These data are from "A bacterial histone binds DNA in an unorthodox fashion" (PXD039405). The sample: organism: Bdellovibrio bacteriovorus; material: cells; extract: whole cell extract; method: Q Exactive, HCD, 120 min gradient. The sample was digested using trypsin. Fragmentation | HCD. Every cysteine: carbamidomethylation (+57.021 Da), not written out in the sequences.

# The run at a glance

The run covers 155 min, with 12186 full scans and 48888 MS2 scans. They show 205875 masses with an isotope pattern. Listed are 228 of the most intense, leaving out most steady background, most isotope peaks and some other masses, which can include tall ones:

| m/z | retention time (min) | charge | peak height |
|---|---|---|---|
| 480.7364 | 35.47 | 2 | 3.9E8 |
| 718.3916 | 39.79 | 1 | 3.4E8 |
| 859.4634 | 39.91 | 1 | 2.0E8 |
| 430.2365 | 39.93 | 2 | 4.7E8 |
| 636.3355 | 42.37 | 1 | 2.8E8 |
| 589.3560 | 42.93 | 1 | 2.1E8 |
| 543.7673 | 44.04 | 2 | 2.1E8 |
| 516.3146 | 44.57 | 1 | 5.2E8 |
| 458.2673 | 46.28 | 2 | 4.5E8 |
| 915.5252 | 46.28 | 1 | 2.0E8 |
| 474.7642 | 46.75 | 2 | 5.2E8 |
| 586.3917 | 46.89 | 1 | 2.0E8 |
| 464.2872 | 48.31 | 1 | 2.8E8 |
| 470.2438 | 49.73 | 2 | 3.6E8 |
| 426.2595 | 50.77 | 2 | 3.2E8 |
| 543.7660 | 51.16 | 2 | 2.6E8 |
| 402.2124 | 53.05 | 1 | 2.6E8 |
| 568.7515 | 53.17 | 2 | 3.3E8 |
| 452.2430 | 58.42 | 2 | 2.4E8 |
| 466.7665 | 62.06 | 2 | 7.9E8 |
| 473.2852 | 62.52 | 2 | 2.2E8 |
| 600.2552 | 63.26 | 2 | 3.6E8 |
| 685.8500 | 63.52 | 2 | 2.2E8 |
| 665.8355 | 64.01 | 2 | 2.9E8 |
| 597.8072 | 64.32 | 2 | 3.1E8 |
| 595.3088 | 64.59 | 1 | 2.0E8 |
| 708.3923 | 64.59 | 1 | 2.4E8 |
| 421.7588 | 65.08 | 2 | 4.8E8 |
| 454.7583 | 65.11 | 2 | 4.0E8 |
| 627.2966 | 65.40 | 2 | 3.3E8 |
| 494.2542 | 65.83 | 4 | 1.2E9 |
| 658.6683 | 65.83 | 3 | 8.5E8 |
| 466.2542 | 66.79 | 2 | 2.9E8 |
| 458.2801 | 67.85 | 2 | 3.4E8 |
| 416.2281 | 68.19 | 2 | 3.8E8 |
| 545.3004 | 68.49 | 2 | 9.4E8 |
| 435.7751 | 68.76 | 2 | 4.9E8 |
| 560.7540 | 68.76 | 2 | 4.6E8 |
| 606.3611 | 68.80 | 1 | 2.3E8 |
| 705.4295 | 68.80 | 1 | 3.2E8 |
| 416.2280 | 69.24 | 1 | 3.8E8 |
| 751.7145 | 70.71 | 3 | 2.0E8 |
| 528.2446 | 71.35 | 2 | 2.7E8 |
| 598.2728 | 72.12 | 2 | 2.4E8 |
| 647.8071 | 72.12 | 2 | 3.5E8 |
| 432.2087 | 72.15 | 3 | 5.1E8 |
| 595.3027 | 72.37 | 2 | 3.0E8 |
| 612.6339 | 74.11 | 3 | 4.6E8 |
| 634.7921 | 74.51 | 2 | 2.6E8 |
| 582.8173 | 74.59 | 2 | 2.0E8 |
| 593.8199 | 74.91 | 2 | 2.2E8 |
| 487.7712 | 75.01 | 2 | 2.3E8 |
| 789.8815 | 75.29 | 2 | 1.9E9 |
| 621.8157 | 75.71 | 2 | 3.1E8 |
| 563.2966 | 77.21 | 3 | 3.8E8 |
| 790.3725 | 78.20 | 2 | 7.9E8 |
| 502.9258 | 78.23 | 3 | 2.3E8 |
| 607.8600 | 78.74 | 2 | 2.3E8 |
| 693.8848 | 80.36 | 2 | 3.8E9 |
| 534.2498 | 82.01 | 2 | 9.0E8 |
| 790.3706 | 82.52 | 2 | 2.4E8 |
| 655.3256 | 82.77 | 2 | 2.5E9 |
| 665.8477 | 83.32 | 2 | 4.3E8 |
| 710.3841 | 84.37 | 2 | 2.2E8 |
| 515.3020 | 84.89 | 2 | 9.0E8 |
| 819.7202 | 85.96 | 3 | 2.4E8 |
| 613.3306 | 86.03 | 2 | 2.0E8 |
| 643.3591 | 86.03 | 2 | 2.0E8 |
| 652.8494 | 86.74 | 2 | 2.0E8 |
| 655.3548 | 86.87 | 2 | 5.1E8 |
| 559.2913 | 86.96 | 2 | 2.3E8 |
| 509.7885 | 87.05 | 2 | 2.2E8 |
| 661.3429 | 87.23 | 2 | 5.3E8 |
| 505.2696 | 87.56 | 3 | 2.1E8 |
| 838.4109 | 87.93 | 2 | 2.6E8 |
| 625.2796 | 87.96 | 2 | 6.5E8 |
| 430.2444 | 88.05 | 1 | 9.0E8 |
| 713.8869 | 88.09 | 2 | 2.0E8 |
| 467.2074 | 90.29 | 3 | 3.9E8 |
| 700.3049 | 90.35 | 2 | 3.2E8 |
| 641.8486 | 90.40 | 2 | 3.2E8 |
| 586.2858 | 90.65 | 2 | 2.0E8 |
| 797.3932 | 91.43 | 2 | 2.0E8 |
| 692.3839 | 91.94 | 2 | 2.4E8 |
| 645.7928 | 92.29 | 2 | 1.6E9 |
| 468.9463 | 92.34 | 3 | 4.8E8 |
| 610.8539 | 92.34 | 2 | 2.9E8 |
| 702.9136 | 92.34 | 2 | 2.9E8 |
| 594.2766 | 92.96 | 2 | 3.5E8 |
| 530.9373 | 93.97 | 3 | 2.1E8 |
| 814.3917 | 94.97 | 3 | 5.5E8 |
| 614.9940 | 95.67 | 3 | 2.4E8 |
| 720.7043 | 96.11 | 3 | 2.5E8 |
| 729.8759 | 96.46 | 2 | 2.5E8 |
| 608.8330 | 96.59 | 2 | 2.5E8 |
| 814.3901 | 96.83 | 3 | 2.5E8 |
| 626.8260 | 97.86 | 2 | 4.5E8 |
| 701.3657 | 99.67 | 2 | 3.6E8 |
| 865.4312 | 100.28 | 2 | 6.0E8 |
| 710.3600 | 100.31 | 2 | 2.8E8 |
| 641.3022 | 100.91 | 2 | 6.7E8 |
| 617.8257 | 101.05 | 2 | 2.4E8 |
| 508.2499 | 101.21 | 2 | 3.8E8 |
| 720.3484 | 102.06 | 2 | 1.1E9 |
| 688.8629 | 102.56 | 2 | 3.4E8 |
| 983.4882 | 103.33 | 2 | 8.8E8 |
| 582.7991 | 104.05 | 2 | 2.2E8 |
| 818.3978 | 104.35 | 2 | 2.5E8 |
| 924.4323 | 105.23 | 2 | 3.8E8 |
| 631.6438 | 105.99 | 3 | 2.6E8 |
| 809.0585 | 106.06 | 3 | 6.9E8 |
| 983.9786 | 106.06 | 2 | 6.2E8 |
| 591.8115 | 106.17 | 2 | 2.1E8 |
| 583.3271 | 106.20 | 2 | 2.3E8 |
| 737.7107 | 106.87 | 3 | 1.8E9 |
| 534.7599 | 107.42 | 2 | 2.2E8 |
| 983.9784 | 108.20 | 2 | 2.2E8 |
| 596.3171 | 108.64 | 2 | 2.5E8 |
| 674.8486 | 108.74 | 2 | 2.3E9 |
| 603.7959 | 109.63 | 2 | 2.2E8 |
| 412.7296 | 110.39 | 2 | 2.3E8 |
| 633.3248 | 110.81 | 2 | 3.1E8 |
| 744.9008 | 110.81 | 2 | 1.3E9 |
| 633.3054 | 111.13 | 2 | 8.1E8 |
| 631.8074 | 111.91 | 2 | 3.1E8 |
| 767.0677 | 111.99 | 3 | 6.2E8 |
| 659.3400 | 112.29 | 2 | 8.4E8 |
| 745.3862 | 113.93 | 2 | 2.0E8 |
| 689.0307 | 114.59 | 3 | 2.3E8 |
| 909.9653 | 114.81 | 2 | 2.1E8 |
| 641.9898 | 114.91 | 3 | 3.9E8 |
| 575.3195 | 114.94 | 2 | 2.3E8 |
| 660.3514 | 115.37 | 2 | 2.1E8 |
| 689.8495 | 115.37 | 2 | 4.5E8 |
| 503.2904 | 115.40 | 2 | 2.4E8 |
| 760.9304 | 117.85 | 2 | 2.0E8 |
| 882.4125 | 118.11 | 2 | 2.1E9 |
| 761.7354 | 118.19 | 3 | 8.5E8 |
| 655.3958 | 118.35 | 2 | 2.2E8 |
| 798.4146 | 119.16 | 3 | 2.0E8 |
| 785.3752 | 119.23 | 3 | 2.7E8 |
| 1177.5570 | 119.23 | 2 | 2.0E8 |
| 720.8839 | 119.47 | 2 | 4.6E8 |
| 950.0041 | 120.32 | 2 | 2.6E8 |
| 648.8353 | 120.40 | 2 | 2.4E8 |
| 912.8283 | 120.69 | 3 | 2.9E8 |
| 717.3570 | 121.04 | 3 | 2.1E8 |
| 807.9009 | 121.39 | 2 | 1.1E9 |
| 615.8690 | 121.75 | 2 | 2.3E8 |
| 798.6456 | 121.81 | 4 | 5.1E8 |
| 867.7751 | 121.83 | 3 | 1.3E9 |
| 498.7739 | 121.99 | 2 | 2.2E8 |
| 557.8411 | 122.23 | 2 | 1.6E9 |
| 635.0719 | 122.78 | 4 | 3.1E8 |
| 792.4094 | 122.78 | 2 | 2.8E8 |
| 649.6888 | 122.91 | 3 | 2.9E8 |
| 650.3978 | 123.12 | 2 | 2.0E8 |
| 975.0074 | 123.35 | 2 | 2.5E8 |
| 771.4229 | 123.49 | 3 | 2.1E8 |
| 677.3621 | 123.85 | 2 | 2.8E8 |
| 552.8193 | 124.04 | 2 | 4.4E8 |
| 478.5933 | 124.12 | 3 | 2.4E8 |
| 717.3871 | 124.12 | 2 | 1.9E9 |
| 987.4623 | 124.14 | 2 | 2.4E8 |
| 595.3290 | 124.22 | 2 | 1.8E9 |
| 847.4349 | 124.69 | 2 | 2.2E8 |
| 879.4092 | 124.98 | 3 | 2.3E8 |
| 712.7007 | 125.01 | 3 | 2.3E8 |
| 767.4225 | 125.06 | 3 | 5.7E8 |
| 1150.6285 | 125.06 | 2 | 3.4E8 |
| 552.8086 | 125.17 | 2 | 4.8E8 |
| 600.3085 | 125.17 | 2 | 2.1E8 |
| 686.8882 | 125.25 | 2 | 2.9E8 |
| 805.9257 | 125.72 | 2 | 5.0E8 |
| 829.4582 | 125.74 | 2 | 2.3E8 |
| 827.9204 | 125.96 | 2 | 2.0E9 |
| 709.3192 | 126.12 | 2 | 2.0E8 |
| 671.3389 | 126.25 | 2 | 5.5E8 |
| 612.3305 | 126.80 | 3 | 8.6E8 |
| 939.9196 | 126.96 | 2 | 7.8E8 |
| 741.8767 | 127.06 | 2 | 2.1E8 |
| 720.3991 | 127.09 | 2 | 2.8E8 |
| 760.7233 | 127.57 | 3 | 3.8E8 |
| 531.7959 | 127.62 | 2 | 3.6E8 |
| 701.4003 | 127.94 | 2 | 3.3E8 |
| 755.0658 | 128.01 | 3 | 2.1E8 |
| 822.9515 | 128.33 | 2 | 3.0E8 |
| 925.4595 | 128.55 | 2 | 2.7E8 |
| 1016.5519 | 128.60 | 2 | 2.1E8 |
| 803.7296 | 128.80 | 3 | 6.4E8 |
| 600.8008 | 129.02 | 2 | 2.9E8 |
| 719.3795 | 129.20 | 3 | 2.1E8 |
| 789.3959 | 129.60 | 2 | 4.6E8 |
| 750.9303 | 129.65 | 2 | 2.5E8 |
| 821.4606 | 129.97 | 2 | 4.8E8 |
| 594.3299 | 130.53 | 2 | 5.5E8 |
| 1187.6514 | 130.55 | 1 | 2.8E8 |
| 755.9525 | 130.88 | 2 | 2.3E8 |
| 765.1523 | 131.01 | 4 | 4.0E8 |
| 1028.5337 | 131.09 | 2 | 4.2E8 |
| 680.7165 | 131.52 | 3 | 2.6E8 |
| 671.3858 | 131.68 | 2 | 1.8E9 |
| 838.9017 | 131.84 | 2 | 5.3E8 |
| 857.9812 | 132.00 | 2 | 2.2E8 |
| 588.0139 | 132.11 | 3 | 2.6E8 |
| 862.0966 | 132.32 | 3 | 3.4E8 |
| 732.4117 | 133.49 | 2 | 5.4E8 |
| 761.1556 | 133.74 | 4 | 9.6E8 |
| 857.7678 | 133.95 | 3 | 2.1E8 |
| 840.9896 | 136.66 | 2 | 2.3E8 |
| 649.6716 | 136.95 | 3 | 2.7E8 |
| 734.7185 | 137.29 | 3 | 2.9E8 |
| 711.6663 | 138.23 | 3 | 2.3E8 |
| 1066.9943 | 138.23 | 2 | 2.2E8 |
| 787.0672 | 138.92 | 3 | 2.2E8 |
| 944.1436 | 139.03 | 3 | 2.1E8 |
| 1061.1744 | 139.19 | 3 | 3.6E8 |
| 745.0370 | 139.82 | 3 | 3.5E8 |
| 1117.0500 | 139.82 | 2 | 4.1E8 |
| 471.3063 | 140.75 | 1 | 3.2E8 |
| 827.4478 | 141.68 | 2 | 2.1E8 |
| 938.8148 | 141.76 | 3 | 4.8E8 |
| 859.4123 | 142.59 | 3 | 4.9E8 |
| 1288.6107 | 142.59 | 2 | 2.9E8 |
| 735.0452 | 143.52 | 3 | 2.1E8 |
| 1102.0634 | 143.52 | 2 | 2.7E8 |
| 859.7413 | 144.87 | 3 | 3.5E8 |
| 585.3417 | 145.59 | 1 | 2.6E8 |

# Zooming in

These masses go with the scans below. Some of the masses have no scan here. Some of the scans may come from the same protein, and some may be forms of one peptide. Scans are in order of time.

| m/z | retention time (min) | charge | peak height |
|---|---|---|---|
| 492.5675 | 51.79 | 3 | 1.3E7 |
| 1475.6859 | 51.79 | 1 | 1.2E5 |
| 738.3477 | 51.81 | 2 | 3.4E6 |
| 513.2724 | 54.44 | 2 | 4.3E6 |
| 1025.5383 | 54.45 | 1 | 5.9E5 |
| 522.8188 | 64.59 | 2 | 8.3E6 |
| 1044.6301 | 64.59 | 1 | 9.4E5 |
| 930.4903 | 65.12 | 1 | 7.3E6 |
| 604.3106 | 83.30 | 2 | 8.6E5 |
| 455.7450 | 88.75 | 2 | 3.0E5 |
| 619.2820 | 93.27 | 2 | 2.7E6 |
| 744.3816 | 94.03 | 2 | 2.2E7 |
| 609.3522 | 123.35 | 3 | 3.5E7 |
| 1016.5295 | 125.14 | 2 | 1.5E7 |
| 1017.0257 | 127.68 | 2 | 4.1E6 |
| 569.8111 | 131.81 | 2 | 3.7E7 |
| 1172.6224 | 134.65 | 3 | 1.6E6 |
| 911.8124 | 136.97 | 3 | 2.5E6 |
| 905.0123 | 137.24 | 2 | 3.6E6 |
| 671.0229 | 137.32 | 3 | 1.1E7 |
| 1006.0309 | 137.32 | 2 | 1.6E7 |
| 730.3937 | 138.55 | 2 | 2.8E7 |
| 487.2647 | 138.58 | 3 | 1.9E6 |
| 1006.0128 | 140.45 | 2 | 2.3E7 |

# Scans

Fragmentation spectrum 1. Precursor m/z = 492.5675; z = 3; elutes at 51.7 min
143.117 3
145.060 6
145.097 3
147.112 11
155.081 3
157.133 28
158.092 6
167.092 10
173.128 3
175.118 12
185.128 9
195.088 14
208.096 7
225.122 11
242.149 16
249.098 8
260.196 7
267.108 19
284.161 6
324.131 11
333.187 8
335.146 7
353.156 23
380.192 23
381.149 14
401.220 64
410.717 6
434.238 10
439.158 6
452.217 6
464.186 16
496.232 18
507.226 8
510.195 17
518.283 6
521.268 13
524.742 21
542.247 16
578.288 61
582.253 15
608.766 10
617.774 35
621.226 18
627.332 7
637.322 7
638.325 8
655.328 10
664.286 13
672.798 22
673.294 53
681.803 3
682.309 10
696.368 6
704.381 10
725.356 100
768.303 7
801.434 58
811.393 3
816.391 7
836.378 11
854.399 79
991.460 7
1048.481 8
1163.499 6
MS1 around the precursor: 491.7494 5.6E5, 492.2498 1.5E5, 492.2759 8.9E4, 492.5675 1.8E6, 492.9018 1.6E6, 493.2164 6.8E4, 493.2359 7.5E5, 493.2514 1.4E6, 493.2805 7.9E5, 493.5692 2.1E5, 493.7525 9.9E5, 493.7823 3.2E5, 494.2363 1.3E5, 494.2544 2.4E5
Leading candidate: IQADGHEFGSTTGR (99%)
Fragment assignments: 175.118 (y1); 333.187 (y3); 434.238 (y4); 521.268 (y5); 578.288 (y6); 725.356 (y7); 854.399 (y8); 991.460 (y9); 496.232 (y9²⁺); 1048.481 (y10); 524.742 (y10²⁺); 1163.499 (y11); 582.253 (y11²⁺); 617.774 (y12²⁺); 681.803 (y13²⁺); 242.149 (b2); 158.092 (y1-NH3); 608.766 (y12-H2O²⁺); 672.798 (y13-H2O²⁺); 673.294 (y13-NH3²⁺); 225.122 (b2-NH3); 145.060 (internal GS); 167.092 (internal GH-CO); 195.088 (internal GH); 249.098 (internal HE-H2O); 267.108 (internal HE); 324.131 (internal GHE); 381.149 (internal ADGH); 439.158 (internal DGHE)

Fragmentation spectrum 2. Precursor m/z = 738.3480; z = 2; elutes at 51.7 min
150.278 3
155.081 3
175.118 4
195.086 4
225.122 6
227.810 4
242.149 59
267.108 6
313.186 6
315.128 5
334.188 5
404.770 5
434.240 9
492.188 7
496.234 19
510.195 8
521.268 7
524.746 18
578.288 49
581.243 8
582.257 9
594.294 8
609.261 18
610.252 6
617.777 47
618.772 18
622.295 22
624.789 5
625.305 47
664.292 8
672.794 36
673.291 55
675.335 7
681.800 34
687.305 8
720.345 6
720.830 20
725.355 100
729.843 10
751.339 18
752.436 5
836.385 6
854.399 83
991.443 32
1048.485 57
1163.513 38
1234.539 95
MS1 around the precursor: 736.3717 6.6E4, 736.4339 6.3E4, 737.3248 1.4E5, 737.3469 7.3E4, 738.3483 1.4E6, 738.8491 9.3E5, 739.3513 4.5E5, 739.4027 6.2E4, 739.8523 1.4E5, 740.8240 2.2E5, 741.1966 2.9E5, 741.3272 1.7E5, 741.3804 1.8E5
The same neutral mass as scan 1, in a different charge state and at about the same time. Recurring here: that scan's y9, y9²⁺, y10, y10²⁺, y11, y11²⁺, y12²⁺ and y13²⁺.
Leading candidate: IQADGHEFGSTTGR (99%)
Fragment assignments: 175.118 (y1); 434.240 (y4); 521.268 (y5); 578.288 (y6); 725.355 (y7); 854.399 (y8); 991.443 (y9); 496.234 (y9²⁺); 1048.485 (y10); 524.746 (y10²⁺); 1163.513 (y11); 582.257 (y11²⁺); 1234.539 (y12); 617.777 (y12²⁺); 681.800 (y13²⁺); 242.149 (b2); 313.186 (b3); 622.295 (b6); 751.339 (b7); 836.385 (y8-H2O); 609.261 (y12-NH3²⁺); 672.794 (y13-H2O²⁺); 673.291 (y13-NH3²⁺); 225.122 (b2-NH3); 594.294 (a6); 729.843 (precursor-NH3²⁺); 195.086 (internal GH); 267.108 (internal HE); 315.128 (internal QAD)

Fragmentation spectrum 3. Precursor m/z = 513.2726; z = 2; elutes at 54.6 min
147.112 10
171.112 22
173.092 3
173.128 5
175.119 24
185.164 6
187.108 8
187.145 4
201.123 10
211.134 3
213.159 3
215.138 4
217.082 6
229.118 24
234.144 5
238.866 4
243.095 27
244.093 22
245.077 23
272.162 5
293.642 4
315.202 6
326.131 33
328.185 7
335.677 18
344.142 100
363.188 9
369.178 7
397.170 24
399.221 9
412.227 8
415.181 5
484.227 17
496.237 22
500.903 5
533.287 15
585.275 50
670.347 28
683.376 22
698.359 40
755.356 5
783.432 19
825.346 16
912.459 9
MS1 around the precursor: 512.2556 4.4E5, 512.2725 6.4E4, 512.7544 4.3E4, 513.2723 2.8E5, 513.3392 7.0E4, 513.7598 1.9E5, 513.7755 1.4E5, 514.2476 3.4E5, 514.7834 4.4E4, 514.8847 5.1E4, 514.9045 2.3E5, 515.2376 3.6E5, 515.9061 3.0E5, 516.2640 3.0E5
Leading candidate: LDVLTGHDR (99%)
Fragment assignments: 175.119 (y1); 484.227 (y4); 585.275 (y5); 698.359 (y6); 399.221 (y7²⁺); 912.459 (y8); 229.118 (b2); 328.185 (b3); 201.123 (a2); 272.162 (internal LTG)

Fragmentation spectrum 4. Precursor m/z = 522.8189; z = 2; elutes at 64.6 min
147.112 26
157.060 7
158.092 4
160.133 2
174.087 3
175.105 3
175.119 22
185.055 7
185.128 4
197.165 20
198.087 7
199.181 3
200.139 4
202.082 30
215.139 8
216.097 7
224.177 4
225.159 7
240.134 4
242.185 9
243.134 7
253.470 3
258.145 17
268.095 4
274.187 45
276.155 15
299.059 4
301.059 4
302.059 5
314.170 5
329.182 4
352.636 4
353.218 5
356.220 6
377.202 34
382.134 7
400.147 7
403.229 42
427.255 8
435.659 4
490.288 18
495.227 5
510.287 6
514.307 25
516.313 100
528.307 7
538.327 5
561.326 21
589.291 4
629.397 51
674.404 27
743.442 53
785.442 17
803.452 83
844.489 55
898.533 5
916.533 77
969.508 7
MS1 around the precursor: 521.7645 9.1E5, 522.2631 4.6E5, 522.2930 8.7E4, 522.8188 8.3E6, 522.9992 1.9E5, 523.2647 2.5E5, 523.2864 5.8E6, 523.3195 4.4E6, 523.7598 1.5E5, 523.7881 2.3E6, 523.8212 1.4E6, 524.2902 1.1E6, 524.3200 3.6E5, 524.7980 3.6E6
Leading candidate: KLELALTEK (99%)
Fragment assignments: 147.112 (y1); 276.155 (y2); 377.202 (y3); 490.288 (y4); 561.326 (y5); 674.404 (y6); 803.452 (y7); 916.533 (y8); 242.185 (b2); 898.533 (b8); 258.145 (y2-H2O); 785.442 (y7-H2O); 224.177 (b2-H2O); 225.159 (b2-NH3); 353.218 (b3-H2O); 538.327 (b5-NH3); 514.307 (precursor-NH3²⁺); 185.128 (internal LA); 215.139 (internal LT); 243.134 (internal LE); 314.170 (internal ELA); 356.220 (internal LEL); 427.255 (internal LELA)
Likely also present: SNTNIIEVR/2 at m/z 523.29, with 175.119 (y1); 202.082 (b2); 274.187 (y2); 403.229 (y3); 516.313 (y4); 629.397 (y5); 743.442 (y6); 844.489 (y7)

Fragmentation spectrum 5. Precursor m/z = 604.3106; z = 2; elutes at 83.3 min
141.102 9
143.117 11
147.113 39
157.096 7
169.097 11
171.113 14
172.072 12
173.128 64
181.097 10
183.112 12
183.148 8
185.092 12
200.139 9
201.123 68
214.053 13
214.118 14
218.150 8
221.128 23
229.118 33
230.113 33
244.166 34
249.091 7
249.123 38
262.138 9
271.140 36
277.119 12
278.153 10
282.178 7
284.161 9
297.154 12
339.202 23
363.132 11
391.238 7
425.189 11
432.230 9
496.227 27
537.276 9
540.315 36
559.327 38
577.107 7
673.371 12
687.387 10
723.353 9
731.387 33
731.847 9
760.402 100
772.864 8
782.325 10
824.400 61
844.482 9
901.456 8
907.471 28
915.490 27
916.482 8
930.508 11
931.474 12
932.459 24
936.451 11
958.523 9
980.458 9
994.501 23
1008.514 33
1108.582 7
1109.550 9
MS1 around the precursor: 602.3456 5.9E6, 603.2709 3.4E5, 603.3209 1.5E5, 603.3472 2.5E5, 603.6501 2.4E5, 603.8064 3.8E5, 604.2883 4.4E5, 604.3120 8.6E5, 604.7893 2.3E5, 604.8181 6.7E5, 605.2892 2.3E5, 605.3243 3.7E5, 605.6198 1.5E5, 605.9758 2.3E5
Leading candidate: VNGITNLAM[Oxidation]MK (90%) or VNGITNLAMM[Oxidation]K (5%)
The site of the modification is ambiguous.
Fragment assignments (top candidate): 147.113 (y1); 278.153 (y2); 425.189 (y3); 496.227 (y4); 723.353 (y6); 824.400 (y7); 994.501 (y9); 214.118 (b2); 271.140 (b3); 432.230 (y4-CH4SO); 760.402 (y7-CH4SO); 930.508 (y9-CH4SO)

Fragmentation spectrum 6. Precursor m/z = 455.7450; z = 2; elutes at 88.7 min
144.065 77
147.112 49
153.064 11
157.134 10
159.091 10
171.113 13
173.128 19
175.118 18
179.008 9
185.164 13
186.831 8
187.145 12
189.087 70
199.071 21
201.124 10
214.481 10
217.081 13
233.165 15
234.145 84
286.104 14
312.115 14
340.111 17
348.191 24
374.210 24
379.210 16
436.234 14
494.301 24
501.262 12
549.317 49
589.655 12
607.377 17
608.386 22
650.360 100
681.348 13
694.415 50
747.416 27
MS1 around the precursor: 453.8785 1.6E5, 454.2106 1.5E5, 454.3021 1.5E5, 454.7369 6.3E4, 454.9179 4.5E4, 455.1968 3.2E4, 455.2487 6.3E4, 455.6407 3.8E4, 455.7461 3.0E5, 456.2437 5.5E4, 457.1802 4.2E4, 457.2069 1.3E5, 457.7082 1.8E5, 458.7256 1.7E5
Leading candidate: DTSLFISK (90%)
Fragment assignments: 147.112 (y1); 234.145 (y2); 494.301 (y4); 607.377 (y5); 694.415 (y6); 217.081 (b2); 199.071 (b2-H2O); 286.104 (b3-H2O); 189.087 (a2); 348.191 (internal SLF)

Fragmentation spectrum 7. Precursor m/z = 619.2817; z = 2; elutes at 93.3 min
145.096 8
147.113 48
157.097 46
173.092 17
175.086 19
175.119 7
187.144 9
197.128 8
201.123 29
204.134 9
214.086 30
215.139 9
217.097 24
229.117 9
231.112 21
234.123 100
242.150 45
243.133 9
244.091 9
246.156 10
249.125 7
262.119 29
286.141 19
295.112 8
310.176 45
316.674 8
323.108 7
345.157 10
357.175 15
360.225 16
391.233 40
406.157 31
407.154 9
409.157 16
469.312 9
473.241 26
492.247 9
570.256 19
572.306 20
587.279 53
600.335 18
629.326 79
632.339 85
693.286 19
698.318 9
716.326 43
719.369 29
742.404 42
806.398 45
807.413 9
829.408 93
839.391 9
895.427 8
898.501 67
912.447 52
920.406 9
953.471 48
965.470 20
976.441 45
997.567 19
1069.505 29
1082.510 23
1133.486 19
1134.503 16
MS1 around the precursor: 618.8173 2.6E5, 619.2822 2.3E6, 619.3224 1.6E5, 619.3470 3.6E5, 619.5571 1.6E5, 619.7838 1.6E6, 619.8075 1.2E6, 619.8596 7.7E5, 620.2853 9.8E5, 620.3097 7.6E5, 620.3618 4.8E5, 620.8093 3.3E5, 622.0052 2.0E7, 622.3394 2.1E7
Leading candidate: NFM[Oxidation]LENYYK (99%)
Fragment assignments: 147.113 (y1); 310.176 (y2); 473.241 (y3); 587.279 (y4); 716.326 (y5); 829.408 (y6); 976.441 (y7); 262.119 (b2); 409.157 (b3); 570.256 (y4-NH3); 698.318 (y5-H2O); 912.447 (y7-CH4SO); 345.157 (b3-CH4SO); 234.123 (a2); 357.175 (internal LEN); 407.154 (internal ENY)
Likely also present: GVEFSSPGSPFK/2 at m/z 619.81, with 157.097 (b2); 286.141 (b3); 391.233 (y3); 632.339 (y6); 719.369 (y7); 953.471 (y9); 1082.510 (y10)

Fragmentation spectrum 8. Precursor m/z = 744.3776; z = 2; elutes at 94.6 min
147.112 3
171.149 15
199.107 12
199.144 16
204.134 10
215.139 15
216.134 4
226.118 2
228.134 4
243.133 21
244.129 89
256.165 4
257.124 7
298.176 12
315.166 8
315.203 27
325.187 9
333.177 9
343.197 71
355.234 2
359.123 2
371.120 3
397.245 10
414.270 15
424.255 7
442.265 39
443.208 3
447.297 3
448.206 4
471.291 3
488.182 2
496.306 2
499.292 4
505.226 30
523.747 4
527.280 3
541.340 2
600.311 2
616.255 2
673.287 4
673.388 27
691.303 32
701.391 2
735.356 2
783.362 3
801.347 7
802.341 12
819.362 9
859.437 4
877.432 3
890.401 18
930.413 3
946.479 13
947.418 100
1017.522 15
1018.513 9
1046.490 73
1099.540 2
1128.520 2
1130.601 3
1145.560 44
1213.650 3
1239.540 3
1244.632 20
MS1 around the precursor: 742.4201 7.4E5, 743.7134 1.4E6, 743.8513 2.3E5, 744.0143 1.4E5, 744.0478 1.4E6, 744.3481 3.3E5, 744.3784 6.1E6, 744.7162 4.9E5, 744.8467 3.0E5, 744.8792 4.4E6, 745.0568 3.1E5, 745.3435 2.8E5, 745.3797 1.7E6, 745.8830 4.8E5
Leading candidate: SGVVVVGAQWGDEGK (99%)
Fragment assignments: 147.112 (y1); 204.134 (y2); 333.177 (y3); 448.206 (y4); 505.226 (y5); 691.303 (y6); 819.362 (y7); 890.401 (y8); 947.418 (y9); 1046.490 (y10); 523.747 (y10²⁺); 1145.560 (y11); 1244.632 (y12); 244.129 (b3); 343.197 (b4); 442.265 (b5); 541.340 (b6); 315.166 (y3-H2O); 673.287 (y6-H2O); 801.347 (y7-H2O); 802.341 (y7-NH3); 1128.520 (y11-NH3); 226.118 (b3-H2O); 325.187 (b4-H2O); 424.255 (b5-H2O); 216.134 (a3); 315.203 (a4); 414.270 (a5); 171.149 (internal VV-CO); 199.144 (internal VV); 228.134 (internal VGA); 256.165 (internal GVV); 257.124 (internal GAQ); 355.234 (internal GVVV)
Likely also present: IEIQDDGTINIASADPEATKK/3 at m/z 743.71, with 243.133 (b2); 673.388 (y6); 946.479 (y9); 1017.522 (y10); 1130.601 (y11)

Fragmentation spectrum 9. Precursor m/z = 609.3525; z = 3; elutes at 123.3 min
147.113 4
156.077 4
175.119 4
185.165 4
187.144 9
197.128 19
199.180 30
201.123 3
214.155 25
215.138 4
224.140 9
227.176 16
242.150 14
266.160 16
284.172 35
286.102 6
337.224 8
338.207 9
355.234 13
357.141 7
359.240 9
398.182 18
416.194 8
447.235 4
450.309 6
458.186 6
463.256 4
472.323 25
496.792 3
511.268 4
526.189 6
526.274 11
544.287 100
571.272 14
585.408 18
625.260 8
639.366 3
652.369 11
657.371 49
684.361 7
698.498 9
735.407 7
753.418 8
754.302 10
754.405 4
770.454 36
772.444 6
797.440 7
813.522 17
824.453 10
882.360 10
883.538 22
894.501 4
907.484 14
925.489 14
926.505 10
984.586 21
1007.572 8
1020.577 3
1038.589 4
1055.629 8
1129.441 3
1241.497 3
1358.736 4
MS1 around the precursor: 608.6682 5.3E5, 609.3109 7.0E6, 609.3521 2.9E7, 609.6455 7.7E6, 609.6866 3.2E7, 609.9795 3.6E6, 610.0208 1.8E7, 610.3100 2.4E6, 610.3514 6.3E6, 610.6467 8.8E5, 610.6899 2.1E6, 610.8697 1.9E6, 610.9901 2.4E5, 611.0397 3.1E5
Leading candidate: QLLISDTATLILPYHK (50%) or QLLISDTATIILPYHK (50%)
The I/L forms fit the peaks equally well.
Fragment assignments (top candidate): 147.113 (y1); 284.172 (y2); 447.235 (y3); 544.287 (y4); 657.371 (y5); 770.454 (y6); 883.538 (y7); 984.586 (y8); 1055.629 (y9); 1358.736 (y12); 242.150 (b2); 355.234 (b3); 266.160 (y2-H2O); 526.274 (y4-H2O); 224.140 (b2-H2O); 337.224 (b3-H2O); 338.207 (b3-NH3); 450.309 (b4-H2O); 652.369 (b6-H2O); 753.418 (b7-H2O); 754.405 (b7-NH3); 824.453 (b8-H2O); 1038.589 (b10-H2O); 214.155 (a2); 187.144 (internal TL-CO); 197.128 (internal TL-H2O); 199.180 (internal LL-CO); 201.123 (internal IS); 215.138 (internal TL); 227.176 (internal LL); 398.182 (internal PYH); 511.268 (internal LPYH)
Likely also present: AHSDDVEAGMDLILIAR/3 at m/z 609.31, with 175.119 (y1); 359.240 (y3); 472.323 (y4); 526.189 (b5); 585.408 (y5); 625.260 (b6); 754.302 (b7); 813.522 (y7); 882.360 (b9)

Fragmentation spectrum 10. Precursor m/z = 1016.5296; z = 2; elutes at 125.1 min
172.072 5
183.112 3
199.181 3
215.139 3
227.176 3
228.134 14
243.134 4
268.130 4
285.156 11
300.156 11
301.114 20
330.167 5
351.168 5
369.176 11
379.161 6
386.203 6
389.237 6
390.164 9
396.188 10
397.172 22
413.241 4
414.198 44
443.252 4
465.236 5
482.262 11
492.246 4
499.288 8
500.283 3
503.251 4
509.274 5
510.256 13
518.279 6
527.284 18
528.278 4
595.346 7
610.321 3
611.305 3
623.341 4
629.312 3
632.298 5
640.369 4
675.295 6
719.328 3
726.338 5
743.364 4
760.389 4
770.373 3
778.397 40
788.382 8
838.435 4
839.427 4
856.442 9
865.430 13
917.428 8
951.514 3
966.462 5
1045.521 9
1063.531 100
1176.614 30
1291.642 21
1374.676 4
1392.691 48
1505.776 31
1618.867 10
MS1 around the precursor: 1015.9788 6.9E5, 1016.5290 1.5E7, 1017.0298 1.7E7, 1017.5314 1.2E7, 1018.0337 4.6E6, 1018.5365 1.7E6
Leading candidate: LNGEIITDLPTSPYELEK (98%)
Fragment assignments: 389.237 (y3); 518.279 (y4); 778.397 (y6); 865.430 (y7); 1063.531 (y9); 1176.614 (y10); 1291.642 (y11); 1392.691 (y12); 1505.776 (y13); 1618.867 (y14); 228.134 (b2); 285.156 (b3); 414.198 (b4); 527.284 (b5); 640.369 (b6); 856.442 (b8); 760.389 (y6-H2O); 1045.521 (y9-H2O); 1374.676 (y12-H2O); 268.130 (b3-NH3); 396.188 (b4-H2O); 397.172 (b4-NH3); 509.274 (b5-H2O); 510.256 (b5-NH3); 623.341 (b6-NH3); 838.435 (b8-H2O); 951.514 (b9-H2O); 386.203 (a4); 499.288 (a5); 172.072 (internal NG); 199.181 (internal II-CO); 215.139 (internal IT); 227.176 (internal II); 243.134 (internal EI); 300.156 (internal GEI); 301.114 (internal NGE); 330.167 (internal ITD); 390.164 (internal PYE); 413.241 (internal GEII); 443.252 (internal IITD); 503.251 (internal PYEL); 675.295 (internal PTSPYE)

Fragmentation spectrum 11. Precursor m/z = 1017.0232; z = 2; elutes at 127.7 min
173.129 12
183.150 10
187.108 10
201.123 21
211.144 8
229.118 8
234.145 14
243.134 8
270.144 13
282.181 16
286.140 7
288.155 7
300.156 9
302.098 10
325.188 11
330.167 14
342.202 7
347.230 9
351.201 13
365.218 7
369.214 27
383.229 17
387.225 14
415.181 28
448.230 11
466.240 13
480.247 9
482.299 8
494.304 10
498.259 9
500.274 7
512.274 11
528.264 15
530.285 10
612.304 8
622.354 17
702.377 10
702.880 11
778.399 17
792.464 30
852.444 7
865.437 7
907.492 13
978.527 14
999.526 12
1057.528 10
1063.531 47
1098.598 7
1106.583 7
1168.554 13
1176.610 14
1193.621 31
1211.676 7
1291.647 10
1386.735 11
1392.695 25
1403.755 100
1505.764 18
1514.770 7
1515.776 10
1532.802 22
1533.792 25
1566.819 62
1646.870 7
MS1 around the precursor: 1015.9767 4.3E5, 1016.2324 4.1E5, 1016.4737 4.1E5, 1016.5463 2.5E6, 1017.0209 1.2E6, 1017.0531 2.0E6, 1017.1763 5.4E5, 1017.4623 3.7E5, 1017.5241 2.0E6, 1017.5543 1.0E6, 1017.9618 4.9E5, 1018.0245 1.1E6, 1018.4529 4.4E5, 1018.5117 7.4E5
Against scan 10, the neutral mass is about 0.99 Da heavier. Shared peaks include scan 10's y6, y7, y9, y10, y11, y12 and y13. Shifted by that mass: that scan's b2 to 229.118, b3 to 286.140, b4 to 415.181, b5 to 528.264.
Leading candidate: LN[Deamidated]GEIITDLPTSPYELEK (98%)
Fragment assignments: 778.399 (y6); 865.437 (y7); 1063.531 (y9); 1176.610 (y10); 1291.647 (y11); 1392.695 (y12); 1505.764 (y13); 229.118 (b2); 286.140 (b3); 415.181 (b4); 528.264 (b5); 1515.776 (b14); 500.274 (y4-H2O); 201.123 (a2); 300.156 (internal GEI); 302.098 (internal N[Deamidated]GE); 330.167 (internal ITD)

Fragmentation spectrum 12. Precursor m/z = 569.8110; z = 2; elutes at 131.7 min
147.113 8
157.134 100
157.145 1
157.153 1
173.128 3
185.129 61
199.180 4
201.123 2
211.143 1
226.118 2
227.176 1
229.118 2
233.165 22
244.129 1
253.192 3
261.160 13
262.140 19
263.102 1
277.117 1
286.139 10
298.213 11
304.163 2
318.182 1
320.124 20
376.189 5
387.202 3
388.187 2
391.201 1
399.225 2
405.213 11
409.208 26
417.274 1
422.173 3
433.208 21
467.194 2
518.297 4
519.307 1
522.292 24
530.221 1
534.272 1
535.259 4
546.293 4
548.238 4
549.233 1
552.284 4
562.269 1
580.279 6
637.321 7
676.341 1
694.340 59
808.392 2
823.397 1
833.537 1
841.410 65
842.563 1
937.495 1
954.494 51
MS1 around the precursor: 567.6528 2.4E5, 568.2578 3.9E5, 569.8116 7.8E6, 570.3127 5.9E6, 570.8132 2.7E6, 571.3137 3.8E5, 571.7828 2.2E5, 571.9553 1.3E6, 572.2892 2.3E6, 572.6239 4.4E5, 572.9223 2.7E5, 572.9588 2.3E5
Leading candidate: AILFGDLFDK (99%)
Fragment assignments: 147.113 (y1); 262.140 (y2); 409.208 (y3); 522.292 (y4); 637.321 (y5); 694.340 (y6); 841.410 (y7); 954.494 (y8); 185.129 (b2); 298.213 (b3); 244.129 (y2-H2O); 391.201 (y3-H2O); 823.397 (y7-H2O); 157.134 (a2); 199.180 (internal IL-CO); 201.123 (internal DL-CO); 227.176 (internal IL); 229.118 (internal DL); 233.165 (internal LF-CO); 261.160 (internal LF); 263.102 (internal FD); 286.139 (internal GDL); 318.182 (internal LFG); 320.124 (internal FGD); 376.189 (internal DLF); 433.208 (internal LFGD)

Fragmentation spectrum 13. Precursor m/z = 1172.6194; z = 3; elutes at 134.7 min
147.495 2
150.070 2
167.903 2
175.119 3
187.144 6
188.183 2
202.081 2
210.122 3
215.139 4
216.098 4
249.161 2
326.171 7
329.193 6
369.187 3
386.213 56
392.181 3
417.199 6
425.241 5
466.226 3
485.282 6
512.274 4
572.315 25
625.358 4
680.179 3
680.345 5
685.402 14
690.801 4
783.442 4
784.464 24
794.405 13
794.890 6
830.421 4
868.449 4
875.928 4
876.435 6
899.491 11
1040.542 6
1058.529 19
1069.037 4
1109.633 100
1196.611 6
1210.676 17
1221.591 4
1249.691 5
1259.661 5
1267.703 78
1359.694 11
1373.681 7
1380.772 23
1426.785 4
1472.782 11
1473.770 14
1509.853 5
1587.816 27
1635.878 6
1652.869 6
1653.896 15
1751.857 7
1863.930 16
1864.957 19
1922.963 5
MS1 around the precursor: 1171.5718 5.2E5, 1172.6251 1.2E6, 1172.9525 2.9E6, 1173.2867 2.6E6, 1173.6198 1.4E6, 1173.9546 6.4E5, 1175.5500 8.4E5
Leading candidate: TLSDLPRPTTNYIDYLGSQLGTPIDVISVGPGR (99%)
Fragment assignments: 175.119 (y1); 329.193 (y3); 386.213 (y4); 485.282 (y5); 572.315 (y6); 685.402 (y7); 784.464 (y8); 899.491 (y9); 1109.633 (y11); 1210.676 (y12); 1267.703 (y13); 1380.772 (y14); 1652.869 (y17); 215.139 (b2); 417.199 (b4); 783.442 (b7); 1196.611 (b11); 1359.694 (b12); 680.345 (b12²⁺); 1472.782 (b13); 1587.816 (b14); 794.405 (b14²⁺); 875.928 (b15²⁺); 1863.930 (b16); 369.187 (y4-NH3); 1249.691 (y13-H2O); 625.358 (y13-H2O²⁺); 1635.878 (y17-NH3); 1259.661 (y24-NH3²⁺); 512.274 (b5-H2O); 187.144 (a2); 216.098 (internal TN); 326.171 (internal DLP); 392.181 (internal YID); 425.241 (internal PIDV); 876.435 (b15²⁺ M+1)

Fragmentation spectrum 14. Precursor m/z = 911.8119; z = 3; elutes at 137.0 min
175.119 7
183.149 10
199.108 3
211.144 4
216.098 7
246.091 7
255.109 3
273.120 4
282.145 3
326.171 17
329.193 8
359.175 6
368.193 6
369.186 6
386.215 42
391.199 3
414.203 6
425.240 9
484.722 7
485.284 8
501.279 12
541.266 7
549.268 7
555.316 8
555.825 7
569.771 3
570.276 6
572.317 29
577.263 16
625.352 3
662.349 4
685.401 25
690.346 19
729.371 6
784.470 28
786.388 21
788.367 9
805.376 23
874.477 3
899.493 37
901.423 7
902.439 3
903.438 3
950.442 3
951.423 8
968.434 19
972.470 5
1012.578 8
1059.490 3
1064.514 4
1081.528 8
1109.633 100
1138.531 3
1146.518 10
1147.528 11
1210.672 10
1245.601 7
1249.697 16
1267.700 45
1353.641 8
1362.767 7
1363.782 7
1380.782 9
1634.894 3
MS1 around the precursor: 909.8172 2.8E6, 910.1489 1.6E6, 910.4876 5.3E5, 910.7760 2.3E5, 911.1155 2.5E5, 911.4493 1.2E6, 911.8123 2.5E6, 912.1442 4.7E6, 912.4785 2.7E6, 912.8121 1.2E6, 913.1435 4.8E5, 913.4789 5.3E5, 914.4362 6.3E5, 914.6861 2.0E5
Against scan 13, this peptide measures about 782.42 Da lighter. The peaks in common include scan 13's y6, y7, y8, y9, y11, y12, y13 and y14. Shifted by that mass: scan 13's b12 to 577.263 (b5 here), b13 to 690.346 (b6 here), b14 to 805.376 (b7 here), b16 to 1081.528 (b9 here).
Leading candidate: PTTNYIDYLGSQLGTPIDVISVGPGR (99%)
Fragment assignments: 175.119 (y1); 329.193 (y3); 386.215 (y4); 485.284 (y5); 572.317 (y6); 685.401 (y7); 784.470 (y8); 899.493 (y9); 1012.578 (y10); 1109.633 (y11); 555.316 (y11²⁺); 1210.672 (y12); 1267.700 (y13); 1380.782 (y14); 199.108 (b2); 414.203 (b4); 577.263 (b5); 690.346 (b6); 805.376 (b7); 968.434 (b8); 1081.528 (b9); 1138.531 (b10); 1353.641 (b12); 369.186 (y4-NH3); 1249.697 (y13-H2O); 625.352 (y13-H2O²⁺); 1362.767 (y14-H2O); 1634.894 (y17-H2O); 282.145 (b3-H2O); 549.268 (a5); 662.349 (a6); 183.149 (internal PI-CO); 211.144 (internal PI); 216.098 (internal TN); 255.109 (internal GSQ-H2O); 273.120 (internal GSQ); 326.171 (internal PID); 391.199 (internal NYI); 425.240 (internal PIDV); 1363.782 (y14-H2O M+1)

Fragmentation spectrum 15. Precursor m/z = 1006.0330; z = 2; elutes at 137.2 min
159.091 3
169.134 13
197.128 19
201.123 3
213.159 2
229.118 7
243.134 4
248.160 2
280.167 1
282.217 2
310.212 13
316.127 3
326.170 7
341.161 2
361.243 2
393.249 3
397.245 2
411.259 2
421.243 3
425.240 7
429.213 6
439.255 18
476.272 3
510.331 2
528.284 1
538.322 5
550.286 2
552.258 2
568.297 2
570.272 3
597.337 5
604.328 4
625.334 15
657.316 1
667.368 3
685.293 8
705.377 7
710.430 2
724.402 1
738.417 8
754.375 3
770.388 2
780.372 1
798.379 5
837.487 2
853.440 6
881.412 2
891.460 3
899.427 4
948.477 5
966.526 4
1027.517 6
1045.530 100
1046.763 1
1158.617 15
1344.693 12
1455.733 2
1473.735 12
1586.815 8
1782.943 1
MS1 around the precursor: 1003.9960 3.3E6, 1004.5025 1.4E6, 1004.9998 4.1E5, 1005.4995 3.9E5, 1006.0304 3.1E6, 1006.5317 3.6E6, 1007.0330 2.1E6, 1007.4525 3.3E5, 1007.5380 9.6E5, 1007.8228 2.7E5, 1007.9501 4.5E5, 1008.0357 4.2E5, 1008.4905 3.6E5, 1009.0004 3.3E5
Leading candidate: VEPVIEWIPGWTQDLTK (99%)
Fragment assignments: 248.160 (y2); 361.243 (y3); 476.272 (y4); 604.328 (y5); 705.377 (y6); 891.460 (y7); 948.477 (y8); 1045.530 (y9); 1158.617 (y10); 1344.693 (y11); 1473.735 (y12); 1586.815 (y13); 1782.943 (y15); 229.118 (b2); 326.170 (b3); 425.240 (b4); 538.322 (b5); 667.368 (b6); 853.440 (b7); 966.526 (b8); 1027.517 (y9-H2O); 1455.733 (y12-H2O); 201.123 (a2); 397.245 (a4); 510.331 (a5); 169.134 (internal PV-CO); 197.128 (internal PV); 213.159 (internal VI); 243.134 (internal IE); 310.212 (internal PVI); 316.127 (internal EW); 341.161 (internal PGW); 429.213 (internal IEW); 439.255 (internal EPVI); 528.284 (internal VIEW); 625.334 (internal PVIEW); 685.293 (internal PGWTQD); 738.417 (internal PVIEWI); 159.091 (imm. W)

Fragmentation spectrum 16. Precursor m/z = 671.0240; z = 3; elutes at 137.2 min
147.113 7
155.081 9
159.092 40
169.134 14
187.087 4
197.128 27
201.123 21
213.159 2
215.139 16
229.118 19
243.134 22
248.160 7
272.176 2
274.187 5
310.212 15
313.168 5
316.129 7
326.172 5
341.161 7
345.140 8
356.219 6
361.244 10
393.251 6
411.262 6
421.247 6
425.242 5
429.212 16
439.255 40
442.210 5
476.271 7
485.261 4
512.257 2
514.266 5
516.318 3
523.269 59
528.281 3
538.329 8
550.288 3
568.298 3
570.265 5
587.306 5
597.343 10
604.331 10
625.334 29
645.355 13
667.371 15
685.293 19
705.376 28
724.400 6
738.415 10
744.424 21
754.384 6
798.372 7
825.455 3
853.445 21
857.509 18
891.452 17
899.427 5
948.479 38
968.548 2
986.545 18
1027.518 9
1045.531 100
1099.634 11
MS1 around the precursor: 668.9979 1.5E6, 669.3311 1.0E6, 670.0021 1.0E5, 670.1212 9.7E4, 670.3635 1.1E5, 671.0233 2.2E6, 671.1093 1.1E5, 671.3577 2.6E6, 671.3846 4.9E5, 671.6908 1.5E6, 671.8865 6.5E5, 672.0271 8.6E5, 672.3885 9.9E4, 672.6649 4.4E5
The same neutral mass as scan 15, in a different charge state and at about the same time. Recurring here: scan 15's y2, y3, y4, y5, y6, y7, y8 and y9.
Leading candidate: VEPVIEWIPGWTQDLTK (99%)
Fragment assignments: 147.113 (y1); 248.160 (y2); 361.244 (y3); 476.271 (y4); 604.331 (y5); 705.376 (y6); 891.452 (y7); 948.479 (y8); 1045.531 (y9); 523.269 (y9²⁺); 229.118 (b2); 326.172 (b3); 425.242 (b4); 667.371 (b6); 853.445 (b7); 587.306 (y5-NH3); 1027.518 (y9-H2O); 514.266 (y9-H2O²⁺); 201.123 (a2); 825.455 (a7); 155.081 (internal PG); 169.134 (internal PV-CO); 197.128 (internal PV); 213.159 (internal VI); 215.139 (internal LT); 243.134 (internal IE); 310.212 (internal PVI); 316.129 (internal EW); 341.161 (internal PGW); 345.140 (internal TQD); 429.212 (internal IEW); 439.255 (internal EPVI); 442.210 (internal PGWT); 528.281 (internal VIEW); 570.265 (internal PGWTQ); 625.334 (internal PVIEW); 685.293 (internal PGWTQD); 738.415 (internal PVIEWI); 159.092 (imm. W)

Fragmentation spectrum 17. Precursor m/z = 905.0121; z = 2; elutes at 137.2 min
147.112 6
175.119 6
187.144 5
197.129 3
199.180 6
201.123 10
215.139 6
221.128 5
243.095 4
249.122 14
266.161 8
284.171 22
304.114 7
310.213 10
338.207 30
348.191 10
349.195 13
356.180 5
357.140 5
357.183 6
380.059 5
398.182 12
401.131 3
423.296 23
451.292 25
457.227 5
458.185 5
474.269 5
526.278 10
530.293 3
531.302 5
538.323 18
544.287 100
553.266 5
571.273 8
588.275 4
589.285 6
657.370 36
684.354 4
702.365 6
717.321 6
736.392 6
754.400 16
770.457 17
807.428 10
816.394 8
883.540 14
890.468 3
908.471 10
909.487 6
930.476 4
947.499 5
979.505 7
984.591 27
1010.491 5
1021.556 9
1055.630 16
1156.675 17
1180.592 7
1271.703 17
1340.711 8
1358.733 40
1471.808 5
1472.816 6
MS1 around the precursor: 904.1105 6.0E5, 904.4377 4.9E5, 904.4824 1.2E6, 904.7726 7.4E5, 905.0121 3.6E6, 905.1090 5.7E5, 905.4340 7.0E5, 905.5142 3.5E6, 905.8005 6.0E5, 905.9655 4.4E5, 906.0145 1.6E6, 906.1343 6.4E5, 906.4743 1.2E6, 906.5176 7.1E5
Leading candidate: [Gln->pyro-Glu]-QLLISDTATLILPYHK (50%) or [Gln->pyro-Glu]-QLLISDTATIILPYHK (50%)
The I/L forms fit the peaks equally well.
Fragment assignments (top candidate): 147.112 (y1); 284.171 (y2); 544.287 (y4); 657.370 (y5); 770.457 (y6); 883.540 (y7); 984.591 (y8); 1055.630 (y9); 1156.675 (y10); 1271.703 (y11); 1358.733 (y12); 1471.808 (y13); 338.207 (b3); 451.292 (b4); 538.323 (b5); 754.400 (b7); 266.161 (y2-H2O); 526.278 (y4-H2O); 1340.711 (y12-H2O); 736.392 (b7-H2O); 807.428 (b8-H2O); 908.471 (b9-H2O); 1021.556 (b10-H2O); 197.129 (a2); 310.213 (a3); 423.296 (a4); 187.144 (internal TL-CO); 201.123 (internal IS); 215.139 (internal TL); 304.114 (internal SDT); 398.182 (internal PYH); 1472.816 (y13 M+1)

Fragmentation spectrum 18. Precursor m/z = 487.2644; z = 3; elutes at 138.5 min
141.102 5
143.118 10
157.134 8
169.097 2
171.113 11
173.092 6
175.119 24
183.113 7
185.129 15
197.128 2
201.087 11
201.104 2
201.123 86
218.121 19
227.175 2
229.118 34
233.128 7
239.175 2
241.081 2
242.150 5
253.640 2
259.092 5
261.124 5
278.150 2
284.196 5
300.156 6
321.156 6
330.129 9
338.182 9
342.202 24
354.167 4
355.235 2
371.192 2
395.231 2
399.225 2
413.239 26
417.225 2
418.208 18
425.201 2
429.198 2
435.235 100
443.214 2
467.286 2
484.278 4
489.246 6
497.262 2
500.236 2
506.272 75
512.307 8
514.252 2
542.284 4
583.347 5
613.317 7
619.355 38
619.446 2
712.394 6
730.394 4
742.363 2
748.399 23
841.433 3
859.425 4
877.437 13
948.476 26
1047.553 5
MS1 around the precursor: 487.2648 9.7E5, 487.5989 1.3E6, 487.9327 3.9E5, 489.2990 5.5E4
Leading candidate: DLLAVAEELAPYR (99%)
Fragment assignments: 175.119 (y1); 338.182 (y2); 435.235 (y3); 218.121 (y3²⁺); 506.272 (y4); 253.640 (y4²⁺); 619.355 (y5); 748.399 (y6); 877.437 (y7); 948.476 (y8); 1047.553 (y9); 229.118 (b2); 342.202 (b3); 413.239 (b4); 512.307 (b5); 583.347 (b6); 712.394 (b7); 841.433 (b8); 321.156 (y2-NH3); 417.225 (y3-H2O); 418.208 (y3-NH3); 489.246 (y4-NH3); 730.394 (y6-H2O); 859.425 (y7-H2O); 395.231 (b4-H2O); 201.123 (a2); 141.102 (internal AP-CO); 143.118 (internal AV-CO); 157.134 (internal LA-CO); 169.097 (internal AP); 171.113 (internal AV); 173.092 (internal AE-CO); 185.129 (internal LA); 201.087 (internal AE); 227.175 (internal LL); 233.128 (internal PY-CO); 241.081 (internal EE-H2O); 242.150 (internal AVA); 259.092 (internal EE); 261.124 (internal PY); 284.196 (internal LAV); 300.156 (internal VAE); 330.129 (internal AEE); 355.235 (internal LAVA); 371.192 (internal AVAE); 429.198 (internal VAEE); 443.214 (internal AEEL)

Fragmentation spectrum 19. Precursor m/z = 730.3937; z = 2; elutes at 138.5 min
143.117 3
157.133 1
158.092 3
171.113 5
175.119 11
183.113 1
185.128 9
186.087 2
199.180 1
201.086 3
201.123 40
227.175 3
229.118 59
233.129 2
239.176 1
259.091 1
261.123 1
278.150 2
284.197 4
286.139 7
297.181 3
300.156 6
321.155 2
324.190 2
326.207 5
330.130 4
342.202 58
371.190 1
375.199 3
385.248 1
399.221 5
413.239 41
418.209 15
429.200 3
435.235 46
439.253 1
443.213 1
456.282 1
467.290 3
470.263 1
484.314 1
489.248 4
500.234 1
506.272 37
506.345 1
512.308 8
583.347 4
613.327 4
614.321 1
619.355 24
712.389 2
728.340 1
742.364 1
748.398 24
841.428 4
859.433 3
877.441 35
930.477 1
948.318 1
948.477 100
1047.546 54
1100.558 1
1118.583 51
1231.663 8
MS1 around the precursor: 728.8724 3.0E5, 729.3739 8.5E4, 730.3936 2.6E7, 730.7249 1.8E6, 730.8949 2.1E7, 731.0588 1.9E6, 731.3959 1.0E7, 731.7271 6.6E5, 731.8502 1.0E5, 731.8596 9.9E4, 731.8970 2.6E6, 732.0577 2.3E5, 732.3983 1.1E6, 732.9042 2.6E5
The same neutral mass as scan 18, in a different charge state and at about the same time. Recurring here: scan 18's y1, y3, y4, y5, y6, y7, y8 and y9.
Leading candidate: DLLAVAEELAPYR (99%)
Fragment assignments: 175.119 (y1); 435.235 (y3); 506.272 (y4); 619.355 (y5); 748.398 (y6); 877.441 (y7); 948.477 (y8); 1047.546 (y9); 1118.583 (y10); 1231.663 (y11); 229.118 (b2); 342.202 (b3); 413.239 (b4); 512.308 (b5); 583.347 (b6); 712.389 (b7); 841.428 (b8); 158.092 (y1-NH3); 321.155 (y2-NH3); 418.209 (y3-NH3); 489.248 (y4-NH3); 859.433 (y7-H2O); 324.190 (b3-H2O); 201.123 (a2); 484.314 (a5); 143.117 (internal AV-CO); 157.133 (internal LA-CO); 171.113 (internal AV); 185.128 (internal LA); 199.180 (internal LL-CO); 201.086 (internal AE); 227.175 (internal LL); 233.129 (internal PY-CO); 259.091 (internal EE); 261.123 (internal PY); 284.197 (internal LAV); 300.156 (internal VAE); 330.130 (internal AEE); 371.190 (internal AVAE); 429.200 (internal VAEE); 443.213 (internal AEEL)

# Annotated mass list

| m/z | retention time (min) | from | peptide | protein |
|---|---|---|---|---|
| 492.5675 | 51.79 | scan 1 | IQADGHEFGSTTGR | purA |
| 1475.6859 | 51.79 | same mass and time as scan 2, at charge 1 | IQADGHEFGSTTGR | purA |
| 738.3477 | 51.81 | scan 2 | IQADGHEFGSTTGR | purA |
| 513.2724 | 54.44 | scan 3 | LDVLTGHDR | purA |
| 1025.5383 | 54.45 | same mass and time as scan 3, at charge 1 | LDVLTGHDR | purA |
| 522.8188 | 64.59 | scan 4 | KLELALTEK | purA |
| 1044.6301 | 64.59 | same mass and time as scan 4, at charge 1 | KLELALTEK | purA |
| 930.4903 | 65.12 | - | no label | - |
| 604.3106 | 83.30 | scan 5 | VNGITNLAM[Oxidation]MK (site uncertain) | purA |
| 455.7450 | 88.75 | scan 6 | DTSLFISK | purA |
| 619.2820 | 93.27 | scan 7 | NFM[Oxidation]LENYYK | purA |
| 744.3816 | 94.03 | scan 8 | SGVVVVGAQWGDEGK | purA |
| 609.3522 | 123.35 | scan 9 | QLLISDTATLILPYHK (I or L uncertain) | purA |
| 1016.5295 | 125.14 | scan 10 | LNGEIITDLPTSPYELEK | purA |
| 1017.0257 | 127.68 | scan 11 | LN[Deamidated]GEIITDLPTSPYELEK | purA |
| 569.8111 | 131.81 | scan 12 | AILFGDLFDK | purA |
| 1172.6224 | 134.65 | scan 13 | TLSDLPRPTTNYIDYLGSQLGTPIDVISVGPGR | purA |
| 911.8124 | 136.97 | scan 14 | PTTNYIDYLGSQLGTPIDVISVGPGR | purA |
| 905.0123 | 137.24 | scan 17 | [Gln->pyro-Glu]-QLLISDTATLILPYHK (I or L uncertain) | purA |
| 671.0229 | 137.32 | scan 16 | VEPVIEWIPGWTQDLTK | purA |
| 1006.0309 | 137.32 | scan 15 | VEPVIEWIPGWTQDLTK | purA |
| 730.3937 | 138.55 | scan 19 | DLLAVAEELAPYR | purA |
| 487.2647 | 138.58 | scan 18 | DLLAVAEELAPYR | purA |
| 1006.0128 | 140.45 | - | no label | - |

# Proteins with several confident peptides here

- Scans 1, 2, 3, 4, 5, 6, 7, 8, 9, 10, 11, 12, 13, 14, 15, 16, 17, 18 and 19: 14 peptides of Adenylosuccinate synthetase (purA, Q6MN06). These scans cover residues 2-16, 97-112, 146-155, 161-178, 190-202, 205-212, 292-305, 323-342, 351-385 and 388-420 of its 432 residues.